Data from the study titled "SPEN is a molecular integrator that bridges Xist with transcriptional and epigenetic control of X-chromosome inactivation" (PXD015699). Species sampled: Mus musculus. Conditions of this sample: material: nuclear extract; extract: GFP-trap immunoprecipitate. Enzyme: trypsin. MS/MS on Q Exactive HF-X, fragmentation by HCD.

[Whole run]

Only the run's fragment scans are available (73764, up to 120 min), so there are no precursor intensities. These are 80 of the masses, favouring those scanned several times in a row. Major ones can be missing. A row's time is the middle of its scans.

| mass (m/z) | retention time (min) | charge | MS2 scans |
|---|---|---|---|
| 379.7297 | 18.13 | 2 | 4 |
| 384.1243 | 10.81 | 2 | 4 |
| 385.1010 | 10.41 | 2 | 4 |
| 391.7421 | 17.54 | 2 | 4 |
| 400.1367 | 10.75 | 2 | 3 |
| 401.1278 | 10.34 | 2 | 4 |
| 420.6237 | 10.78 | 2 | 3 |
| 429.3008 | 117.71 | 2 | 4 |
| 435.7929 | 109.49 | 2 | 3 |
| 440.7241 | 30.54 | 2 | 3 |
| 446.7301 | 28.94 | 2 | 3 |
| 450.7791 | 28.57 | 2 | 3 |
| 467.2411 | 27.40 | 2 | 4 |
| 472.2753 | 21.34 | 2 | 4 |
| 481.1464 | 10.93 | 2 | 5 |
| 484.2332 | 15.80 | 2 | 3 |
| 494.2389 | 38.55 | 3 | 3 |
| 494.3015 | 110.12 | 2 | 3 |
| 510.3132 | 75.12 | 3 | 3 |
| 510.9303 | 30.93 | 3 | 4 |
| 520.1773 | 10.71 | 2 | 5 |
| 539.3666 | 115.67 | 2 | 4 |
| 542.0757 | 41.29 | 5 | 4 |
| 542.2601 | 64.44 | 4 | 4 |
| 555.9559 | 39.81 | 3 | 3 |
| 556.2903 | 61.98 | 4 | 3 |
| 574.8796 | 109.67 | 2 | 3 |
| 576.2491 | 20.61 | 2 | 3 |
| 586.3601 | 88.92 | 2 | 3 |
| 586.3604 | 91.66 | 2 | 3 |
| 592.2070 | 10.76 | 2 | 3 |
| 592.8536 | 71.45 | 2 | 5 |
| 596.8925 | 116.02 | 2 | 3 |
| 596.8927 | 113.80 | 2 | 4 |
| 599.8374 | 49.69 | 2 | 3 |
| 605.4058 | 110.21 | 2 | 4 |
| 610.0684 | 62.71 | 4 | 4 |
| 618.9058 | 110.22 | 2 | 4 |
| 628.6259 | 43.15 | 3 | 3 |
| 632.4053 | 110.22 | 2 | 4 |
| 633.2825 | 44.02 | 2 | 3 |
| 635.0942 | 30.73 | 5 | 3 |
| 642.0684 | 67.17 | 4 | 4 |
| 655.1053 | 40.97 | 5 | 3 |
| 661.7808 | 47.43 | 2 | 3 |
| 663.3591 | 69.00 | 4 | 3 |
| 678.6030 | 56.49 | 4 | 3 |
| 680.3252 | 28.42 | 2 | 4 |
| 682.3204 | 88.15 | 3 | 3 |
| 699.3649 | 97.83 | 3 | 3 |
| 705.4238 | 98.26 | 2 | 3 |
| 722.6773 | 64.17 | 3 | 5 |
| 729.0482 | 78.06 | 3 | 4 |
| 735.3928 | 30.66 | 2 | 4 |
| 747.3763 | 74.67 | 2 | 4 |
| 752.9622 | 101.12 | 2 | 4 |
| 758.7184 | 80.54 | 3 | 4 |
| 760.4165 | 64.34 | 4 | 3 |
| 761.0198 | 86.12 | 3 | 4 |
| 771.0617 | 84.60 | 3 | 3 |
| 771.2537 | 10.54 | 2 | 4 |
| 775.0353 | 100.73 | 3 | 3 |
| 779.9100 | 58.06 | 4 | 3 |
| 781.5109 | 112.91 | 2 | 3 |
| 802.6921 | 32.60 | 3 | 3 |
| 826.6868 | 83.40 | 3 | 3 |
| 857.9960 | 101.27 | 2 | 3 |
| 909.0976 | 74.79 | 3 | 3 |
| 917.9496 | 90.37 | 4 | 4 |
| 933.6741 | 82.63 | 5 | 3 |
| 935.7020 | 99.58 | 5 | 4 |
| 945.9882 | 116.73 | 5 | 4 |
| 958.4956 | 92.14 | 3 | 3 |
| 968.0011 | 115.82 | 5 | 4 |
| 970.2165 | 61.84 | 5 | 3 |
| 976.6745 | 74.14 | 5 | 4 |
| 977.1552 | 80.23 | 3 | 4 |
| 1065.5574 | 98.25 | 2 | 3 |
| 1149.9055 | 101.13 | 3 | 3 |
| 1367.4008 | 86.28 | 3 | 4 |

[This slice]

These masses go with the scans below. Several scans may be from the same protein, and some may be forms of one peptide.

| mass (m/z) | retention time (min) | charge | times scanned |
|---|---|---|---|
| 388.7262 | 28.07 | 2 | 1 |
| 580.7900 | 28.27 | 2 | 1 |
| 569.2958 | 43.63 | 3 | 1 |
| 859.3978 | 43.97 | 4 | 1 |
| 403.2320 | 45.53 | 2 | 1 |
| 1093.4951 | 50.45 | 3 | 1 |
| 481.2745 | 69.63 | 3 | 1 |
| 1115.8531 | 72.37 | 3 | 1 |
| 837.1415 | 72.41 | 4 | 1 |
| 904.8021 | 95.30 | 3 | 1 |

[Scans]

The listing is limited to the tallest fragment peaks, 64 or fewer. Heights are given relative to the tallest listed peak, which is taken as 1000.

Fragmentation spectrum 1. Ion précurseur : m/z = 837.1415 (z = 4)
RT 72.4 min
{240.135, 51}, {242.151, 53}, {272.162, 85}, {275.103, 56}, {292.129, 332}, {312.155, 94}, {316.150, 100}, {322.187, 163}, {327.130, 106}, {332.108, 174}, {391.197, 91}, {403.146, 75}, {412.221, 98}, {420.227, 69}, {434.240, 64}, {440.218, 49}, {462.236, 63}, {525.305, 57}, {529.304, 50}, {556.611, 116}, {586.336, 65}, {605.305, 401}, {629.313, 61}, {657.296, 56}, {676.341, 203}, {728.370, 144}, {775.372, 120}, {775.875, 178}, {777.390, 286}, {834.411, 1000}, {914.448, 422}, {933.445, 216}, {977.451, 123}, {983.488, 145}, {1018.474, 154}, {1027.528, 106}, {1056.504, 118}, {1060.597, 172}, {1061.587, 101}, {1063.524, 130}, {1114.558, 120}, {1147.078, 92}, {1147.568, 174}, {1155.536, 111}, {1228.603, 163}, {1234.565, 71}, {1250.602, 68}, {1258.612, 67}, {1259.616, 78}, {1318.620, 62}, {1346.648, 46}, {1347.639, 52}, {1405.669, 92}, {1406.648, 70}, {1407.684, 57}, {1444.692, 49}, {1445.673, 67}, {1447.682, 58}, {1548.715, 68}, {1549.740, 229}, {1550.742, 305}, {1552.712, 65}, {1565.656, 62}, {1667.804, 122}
Likeliest peptide: AGYVASENGQWATDDIPDNLNSIHTAPGEFR - 99%
Source protein: Double-stranded RNA-specific adenosine deaminase (Adar, Q99MU3)
Marked peaks:
- b3, 292.13
- y2, 322.19
- internal-PDN, 327.13
- internal-TDD, 332.11
- b4, 391.20
- internal-ATDD, 403.15
- a5, 434.24
- internal-IPDN, 440.22
- b5, 462.24
- y15³⁺, 556.61
- y5, 605.31
- y6, 676.34
- y13²⁺, 728.37
- y7, 777.39
- y15²⁺, 834.41
- y8, 914.45
- y9, 1027.53
- y19²⁺, 1056.50
- y10, 1114.56
- y11, 1228.60
- b15, 1565.66
- y15, 1667.80

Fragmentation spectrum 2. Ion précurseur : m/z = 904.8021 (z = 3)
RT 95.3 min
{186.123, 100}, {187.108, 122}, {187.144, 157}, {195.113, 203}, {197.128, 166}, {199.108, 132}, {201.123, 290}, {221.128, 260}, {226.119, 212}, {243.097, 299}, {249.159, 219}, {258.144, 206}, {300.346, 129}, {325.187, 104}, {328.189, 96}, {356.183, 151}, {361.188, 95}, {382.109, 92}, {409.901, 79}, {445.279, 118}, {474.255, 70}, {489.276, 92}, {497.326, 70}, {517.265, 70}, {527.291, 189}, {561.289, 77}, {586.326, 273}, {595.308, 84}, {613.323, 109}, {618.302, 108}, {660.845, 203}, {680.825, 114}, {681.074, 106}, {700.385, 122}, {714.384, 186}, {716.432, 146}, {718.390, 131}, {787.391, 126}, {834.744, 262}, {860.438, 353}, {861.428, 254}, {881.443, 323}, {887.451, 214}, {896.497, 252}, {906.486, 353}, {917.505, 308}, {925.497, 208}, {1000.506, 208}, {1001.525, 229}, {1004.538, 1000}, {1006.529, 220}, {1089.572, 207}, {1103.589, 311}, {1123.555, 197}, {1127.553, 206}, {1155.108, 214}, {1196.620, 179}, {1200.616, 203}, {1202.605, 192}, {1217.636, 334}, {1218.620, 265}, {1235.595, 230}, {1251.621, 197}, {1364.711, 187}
Likeliest peptide: (ac)-AEIKEKICDYLFNVSNSSALNLAK - 90%
Source protein: Double-stranded RNA-specific adenosine deaminase (Adar, Q99MU3)
Marked peaks:
- y2-NH3, 201.12
- b2, 243.10
- a3, 328.19
- b3, 356.18
- internal-FNV, 361.19
- internal-CDY, 382.11
- y4, 445.28
- b5-H2O, 595.31
- b5, 613.32
- b10²⁺, 618.30
- y7, 716.43
- y9, 917.51
- y10, 1004.54
- y11, 1103.59
- y12-NH3, 1200.62
- y12, 1217.64
- b10, 1235.60
- y13, 1364.71

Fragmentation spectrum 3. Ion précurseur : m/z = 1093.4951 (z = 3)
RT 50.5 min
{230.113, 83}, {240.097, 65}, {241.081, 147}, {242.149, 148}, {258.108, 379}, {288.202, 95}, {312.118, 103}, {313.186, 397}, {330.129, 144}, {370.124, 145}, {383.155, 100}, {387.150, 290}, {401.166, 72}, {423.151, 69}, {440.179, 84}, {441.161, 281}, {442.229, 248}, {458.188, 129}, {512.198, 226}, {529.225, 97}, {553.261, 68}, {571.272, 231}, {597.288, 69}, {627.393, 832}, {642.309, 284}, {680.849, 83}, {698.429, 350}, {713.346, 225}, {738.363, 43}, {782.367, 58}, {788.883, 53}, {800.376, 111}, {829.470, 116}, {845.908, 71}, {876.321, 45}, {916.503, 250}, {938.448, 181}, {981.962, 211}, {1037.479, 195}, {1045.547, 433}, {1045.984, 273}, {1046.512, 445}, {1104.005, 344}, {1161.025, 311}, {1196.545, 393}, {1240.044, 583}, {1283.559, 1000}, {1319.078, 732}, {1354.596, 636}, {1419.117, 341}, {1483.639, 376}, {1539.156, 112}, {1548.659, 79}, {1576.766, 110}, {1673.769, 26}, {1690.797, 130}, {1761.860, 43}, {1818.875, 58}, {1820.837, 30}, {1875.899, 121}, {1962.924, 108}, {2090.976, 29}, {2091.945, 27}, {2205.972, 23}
Likeliest peptide: ALQEEAASSADDQSGGANTDSLDESMAPNKIR - 99%
Source protein: Double-stranded RNA-specific adenosine deaminase (Adar, Q99MU3)
Marked peaks:
- internal-AAS, 230.11
- internal-QE-H2O, 240.10
- internal-LQ, 242.15
- internal-QE, 258.11
- y2, 288.20
- internal-EEA-H2O, 312.12
- b3, 313.19
- internal-EEA, 330.13
- internal-QEE, 387.15
- internal-EEAA, 401.17
- b4, 442.23
- internal-QEEA, 458.19
- b5-H2O, 553.26
- b5, 571.27
- y5, 627.39
- b6, 642.31
- y12²⁺, 680.85
- y6, 698.43
- b7, 713.35
- y13²⁺, 738.36
- b8-H2O, 782.37
- y14²⁺, 788.88
- b8, 800.38
- y7, 829.47
- y15²⁺, 845.91
- y8, 916.50
- y18²⁺, 938.45
- y19²⁺, 981.96
- y20-NH3²⁺, 1037.48
- y9, 1045.55
- y20²⁺, 1045.98
- y22²⁺, 1161.03
- y23²⁺, 1196.55
- y24²⁺, 1240.04
- y25²⁺, 1283.56
- y26²⁺, 1319.08
- y27²⁺, 1354.60
- y28²⁺, 1419.12
- y29²⁺, 1483.64
- y30-NH3²⁺, 1539.16
- y14, 1576.77
- y15-NH3, 1673.77
- y15, 1690.80
- y16, 1761.86
- y17, 1818.88
- y18, 1875.90
- y19, 1962.92
- y20, 2090.98
- y21, 2205.97

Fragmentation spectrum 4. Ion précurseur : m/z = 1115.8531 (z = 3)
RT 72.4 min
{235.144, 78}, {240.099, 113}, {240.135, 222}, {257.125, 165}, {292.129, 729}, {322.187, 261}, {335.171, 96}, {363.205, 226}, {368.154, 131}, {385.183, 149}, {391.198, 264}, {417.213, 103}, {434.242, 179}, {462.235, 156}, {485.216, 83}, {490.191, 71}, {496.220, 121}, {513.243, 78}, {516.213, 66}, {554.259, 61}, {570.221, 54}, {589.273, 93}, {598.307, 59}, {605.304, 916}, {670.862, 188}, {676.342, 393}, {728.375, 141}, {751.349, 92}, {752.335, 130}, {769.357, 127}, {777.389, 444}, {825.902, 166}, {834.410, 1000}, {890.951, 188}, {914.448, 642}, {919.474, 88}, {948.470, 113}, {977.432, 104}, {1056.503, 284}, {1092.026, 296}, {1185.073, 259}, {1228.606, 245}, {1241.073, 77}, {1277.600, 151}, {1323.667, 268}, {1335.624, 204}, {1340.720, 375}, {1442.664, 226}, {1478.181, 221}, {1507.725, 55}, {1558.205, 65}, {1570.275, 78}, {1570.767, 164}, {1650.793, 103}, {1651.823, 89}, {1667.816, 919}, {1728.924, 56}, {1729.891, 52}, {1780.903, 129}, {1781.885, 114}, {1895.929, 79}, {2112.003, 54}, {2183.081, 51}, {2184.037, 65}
The same neutral mass as scan 1, in a different charge state and at about the same time. Recurring here: that scan's y6, y7, y8, y11, y13²⁺, y15, y15²⁺ and y19²⁺.
Likeliest peptide: AGYVASENGQWATDDIPDNLNSIHTAPGEFR - 99%
Source protein: Double-stranded RNA-specific adenosine deaminase (Adar, Q99MU3)
Marked peaks:
- b3, 292.13
- y2, 322.19
- a4, 363.21
- b4, 391.20
- a5, 434.24
- b5, 462.24
- internal-PDNLN, 554.26
- y5, 605.30
- y6, 676.34
- y13²⁺, 728.38
- y7, 777.39
- y15-NH3²⁺, 825.90
- y15²⁺, 834.41
- y16²⁺, 890.95
- y8, 914.45
- y17²⁺, 948.47
- b10, 977.43
- y19²⁺, 1056.50
- y20²⁺, 1092.03
- y21²⁺, 1185.07
- y11, 1228.61
- y23²⁺, 1277.60
- y26²⁺, 1442.66
- y27²⁺, 1478.18
- y14, 1570.77
- y15-NH3, 1650.79
- y15, 1667.82
- y16, 1780.90
- y17, 1895.93
- y19, 2112.00

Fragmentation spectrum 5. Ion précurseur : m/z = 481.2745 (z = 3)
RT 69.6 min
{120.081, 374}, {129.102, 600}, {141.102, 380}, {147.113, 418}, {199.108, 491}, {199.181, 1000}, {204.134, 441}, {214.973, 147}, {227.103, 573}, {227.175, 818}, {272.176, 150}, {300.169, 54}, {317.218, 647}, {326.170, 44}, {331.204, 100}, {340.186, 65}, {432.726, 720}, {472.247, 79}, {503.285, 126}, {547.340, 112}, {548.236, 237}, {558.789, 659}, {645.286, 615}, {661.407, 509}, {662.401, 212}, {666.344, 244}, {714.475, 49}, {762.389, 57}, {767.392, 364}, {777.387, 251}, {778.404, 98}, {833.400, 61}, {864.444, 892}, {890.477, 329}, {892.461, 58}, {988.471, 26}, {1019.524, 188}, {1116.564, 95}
Likeliest peptide: LLVPEIDDIMRK - 99%
Source protein: Small subunit processome component 20 homolog (Utp20, Q5XG71)
Marked peaks:
- y1-H2O, 129.10
- y1, 147.11
- a2, 199.18
- b2, 227.18
- internal-VPE, 326.17
- internal-PEI, 340.19
- y4, 547.34
- y9²⁺, 558.79
- y6, 777.39
- y7, 890.48
- y8, 1019.52
- y9, 1116.56

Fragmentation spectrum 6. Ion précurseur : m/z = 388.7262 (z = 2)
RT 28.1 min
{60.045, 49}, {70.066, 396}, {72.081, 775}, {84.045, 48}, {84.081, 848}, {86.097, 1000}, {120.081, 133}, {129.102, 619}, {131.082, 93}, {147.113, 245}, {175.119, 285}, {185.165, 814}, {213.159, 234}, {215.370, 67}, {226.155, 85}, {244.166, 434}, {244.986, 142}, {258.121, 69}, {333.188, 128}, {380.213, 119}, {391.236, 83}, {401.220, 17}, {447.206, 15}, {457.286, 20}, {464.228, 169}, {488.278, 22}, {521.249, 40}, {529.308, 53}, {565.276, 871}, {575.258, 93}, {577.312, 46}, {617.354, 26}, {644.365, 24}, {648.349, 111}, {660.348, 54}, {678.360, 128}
Likeliest peptide: KALSCVR - 85%
Source protein: Centrosome-associated protein ALMS1 (Alms1, Q8K4E0)
Marked peaks:
- imm(S), 60.05
- imm(V), 72.08
- imm(K-NH3), 84.08
- imm(L/I), 86.10
- y1, 175.12
- precursor-NH3²⁺, 380.21
- y4-NH3, 447.21
- y4, 464.23
- y5, 577.31
- y6, 648.35

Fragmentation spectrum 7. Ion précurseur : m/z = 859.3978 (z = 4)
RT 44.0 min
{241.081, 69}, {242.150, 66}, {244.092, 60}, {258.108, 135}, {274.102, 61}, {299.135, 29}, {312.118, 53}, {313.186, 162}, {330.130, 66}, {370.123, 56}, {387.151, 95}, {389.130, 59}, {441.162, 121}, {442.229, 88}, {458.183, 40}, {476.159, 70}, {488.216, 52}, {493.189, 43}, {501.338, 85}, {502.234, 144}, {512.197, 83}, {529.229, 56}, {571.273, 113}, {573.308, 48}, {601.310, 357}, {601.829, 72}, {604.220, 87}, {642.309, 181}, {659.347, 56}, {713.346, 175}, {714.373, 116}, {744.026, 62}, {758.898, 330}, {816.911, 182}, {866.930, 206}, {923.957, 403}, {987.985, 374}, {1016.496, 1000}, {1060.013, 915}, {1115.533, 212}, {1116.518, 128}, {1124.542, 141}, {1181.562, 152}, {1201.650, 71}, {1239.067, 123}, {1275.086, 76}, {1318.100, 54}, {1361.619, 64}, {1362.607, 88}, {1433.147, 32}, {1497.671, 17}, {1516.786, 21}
Compared with scan 3, the neutral mass is about 156.10 Da heavier. Recurring here: scan 3's b3, b4, b5, b6 and b7. Moved by the same mass, divided by the ion's charge: scan 3's y9 to 1201.65 (y10 here), y12²⁺ to 758.90 (y13²⁺ here), y14²⁺ to 866.93 (y15²⁺ here), y15²⁺ to 923.96 (y16²⁺ here), y18²⁺ to 1016.50 (y19²⁺ here).
Likeliest peptide: ALQEEAASSADDQSGGANTDSLDESMAPNKIRR - 90%
Source protein: Double-stranded RNA-specific adenosine deaminase (Adar, Q99MU3)
Marked peaks:
- internal-LQ, 242.15
- internal-DQ, 244.09
- internal-QE, 258.11
- internal-SAD, 274.10
- internal-EEA-H2O, 312.12
- b3, 313.19
- internal-EEA, 330.13
- internal-QEE, 387.15
- internal-SADD, 389.13
- b4, 442.23
- b5, 571.27
- b6, 642.31
- b7, 713.35
- y13²⁺, 758.90
- y15²⁺, 866.93
- y16²⁺, 923.96
- y18²⁺, 987.99
- y19²⁺, 1016.50
- y20²⁺, 1060.01
- y21-NH3²⁺, 1115.53
- y22²⁺, 1181.56
- y10, 1201.65
- y23²⁺, 1239.07
- y25²⁺, 1318.10
- y26²⁺, 1361.62
- y13, 1516.79

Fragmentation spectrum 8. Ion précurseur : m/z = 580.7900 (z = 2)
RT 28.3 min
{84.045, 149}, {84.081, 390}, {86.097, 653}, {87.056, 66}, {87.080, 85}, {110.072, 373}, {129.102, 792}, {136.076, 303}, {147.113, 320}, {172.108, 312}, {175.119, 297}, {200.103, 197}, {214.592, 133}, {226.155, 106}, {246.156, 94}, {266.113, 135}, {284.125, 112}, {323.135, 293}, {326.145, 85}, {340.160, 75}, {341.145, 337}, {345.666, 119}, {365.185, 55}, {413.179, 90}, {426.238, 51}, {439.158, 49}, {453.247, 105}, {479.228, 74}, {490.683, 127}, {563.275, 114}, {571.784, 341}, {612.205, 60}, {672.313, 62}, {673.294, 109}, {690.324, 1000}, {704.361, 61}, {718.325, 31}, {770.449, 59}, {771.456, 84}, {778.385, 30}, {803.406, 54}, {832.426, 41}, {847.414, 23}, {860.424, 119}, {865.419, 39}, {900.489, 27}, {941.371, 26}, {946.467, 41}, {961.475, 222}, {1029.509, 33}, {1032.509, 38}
Likeliest peptide: QATGLPNNSMK - 99%
Source protein: Rho GTPase-activating protein 12 (Arhgap12, Q8C0D4)
Marked peaks:
- imm(Q-NH3), 84.05
- imm(K-NH3), 84.08
- imm(L/I), 86.10
- imm(N), 87.06
- y1-H2O, 129.10
- y1, 147.11
- a2, 172.11
- b2, 200.10
- b3-NH3, 284.13
- internal-PNN, 326.15
- b4-H2O, 340.16
- b4-NH3, 341.15
- y6²⁺, 345.67
- y3, 365.19
- internal-PNNS, 413.18
- b5-H2O, 453.25
- y4, 479.23
- precursor-H2O²⁺, 571.78
- y6-H2O, 672.31
- y6-NH3, 673.29
- y6, 690.32
- b8-H2O, 778.39
- y7, 803.41
- y8, 860.42
- b9-H2O, 865.42
- y9, 961.48
- y10, 1032.51

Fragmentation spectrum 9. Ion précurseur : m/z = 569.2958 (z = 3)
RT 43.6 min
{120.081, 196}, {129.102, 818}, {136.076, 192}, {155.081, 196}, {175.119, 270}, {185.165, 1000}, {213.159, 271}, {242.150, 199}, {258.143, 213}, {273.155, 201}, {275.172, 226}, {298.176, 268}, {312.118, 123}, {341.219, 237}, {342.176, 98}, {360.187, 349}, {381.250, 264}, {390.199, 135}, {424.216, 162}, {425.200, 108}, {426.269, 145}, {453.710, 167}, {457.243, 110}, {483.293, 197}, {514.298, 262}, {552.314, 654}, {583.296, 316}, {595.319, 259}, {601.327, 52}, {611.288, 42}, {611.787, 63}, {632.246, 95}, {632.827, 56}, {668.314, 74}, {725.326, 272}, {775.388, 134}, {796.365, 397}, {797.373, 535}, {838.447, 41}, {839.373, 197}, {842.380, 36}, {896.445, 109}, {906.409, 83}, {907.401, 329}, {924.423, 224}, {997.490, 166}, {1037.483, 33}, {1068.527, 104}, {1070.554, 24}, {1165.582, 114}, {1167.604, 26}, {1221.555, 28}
Likeliest peptide: QAELVPATVSDYREK - 99%
Source protein: Small subunit processome component 20 homolog (Utp20, Q5XG71)
Marked peaks:
- y1-H2O, 129.10
- imm(Y), 136.08
- y2-H2O, 258.14
- b3-NH3, 312.12
- internal-LVPA, 381.25
- b4-H2O, 424.22
- b4-NH3, 425.20
- y10²⁺, 583.30
- y4, 595.32
- y11²⁺, 632.83
- y6, 797.37
- y7, 896.45
- y8, 997.49
- y9, 1068.53
- y10, 1165.58

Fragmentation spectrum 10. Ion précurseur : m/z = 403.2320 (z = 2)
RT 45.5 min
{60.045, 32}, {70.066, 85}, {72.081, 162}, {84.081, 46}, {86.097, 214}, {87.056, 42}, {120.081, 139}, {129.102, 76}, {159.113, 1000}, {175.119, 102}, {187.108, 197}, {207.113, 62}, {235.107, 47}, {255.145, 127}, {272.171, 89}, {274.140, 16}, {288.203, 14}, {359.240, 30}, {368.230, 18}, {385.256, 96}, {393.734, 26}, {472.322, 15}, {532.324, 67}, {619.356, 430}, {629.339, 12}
Likeliest peptide: SVSFLPR - 99%
Source protein: Small subunit processome component 20 homolog (Utp20, Q5XG71) (or a close relative)
Marked peaks:
- a1, 60.05
- imm(P), 70.07
- imm(V), 72.08
- imm(L/I), 86.10
- imm(F), 120.08
- a2, 159.11
- y1, 175.12
- b2, 187.11
- internal-SF-CO, 207.11
- internal-SF, 235.11
- y2-NH3, 255.15
- y2, 272.17
- b3, 274.14
- y3-NH3, 368.23
- y3, 385.26
- y4, 532.32
- y5, 619.36

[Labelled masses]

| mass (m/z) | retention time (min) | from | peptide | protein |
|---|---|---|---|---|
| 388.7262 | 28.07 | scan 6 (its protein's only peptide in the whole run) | KALSCVR | Alms1 (rests on one peptide) |
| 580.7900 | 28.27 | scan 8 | QATGLPNNSMK | Arhgap12 |
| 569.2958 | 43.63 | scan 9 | QAELVPATVSDYREK | Utp20 |
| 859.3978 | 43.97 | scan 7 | ALQEEAASSADDQSGGANTDSLDESMAPNKIRR | Adar |
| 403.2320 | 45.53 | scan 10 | SVSFLPR | Utp20 (or a close relative) |
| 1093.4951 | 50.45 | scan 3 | ALQEEAASSADDQSGGANTDSLDESMAPNKIR | Adar |
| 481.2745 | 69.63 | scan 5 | LLVPEIDDIMRK | Utp20 |
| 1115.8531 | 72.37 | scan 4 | AGYVASENGQWATDDIPDNLNSIHTAPGEFR | Adar |
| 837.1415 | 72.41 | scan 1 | AGYVASENGQWATDDIPDNLNSIHTAPGEFR | Adar |
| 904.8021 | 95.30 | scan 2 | (ac)-AEIKEKICDYLFNVSNSSALNLAK | Adar |

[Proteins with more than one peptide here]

- Scans 1, 2, 3, 4 and 7: 4 peptides of Double-stranded RNA-specific adenosine deaminase (Adar, Q99MU3). These scans cover residues 250-273, 397-427 and 632-664 of its 1178 residues.
- Scans 5, 9 and 10: 3 peptides of Small subunit processome component 20 homolog (Utp20, Q5XG71). These scans cover residues 681-695, 1761-1767 and 2236-2247 of its 2788 residues. 1 of the peptides could also come from a close relative.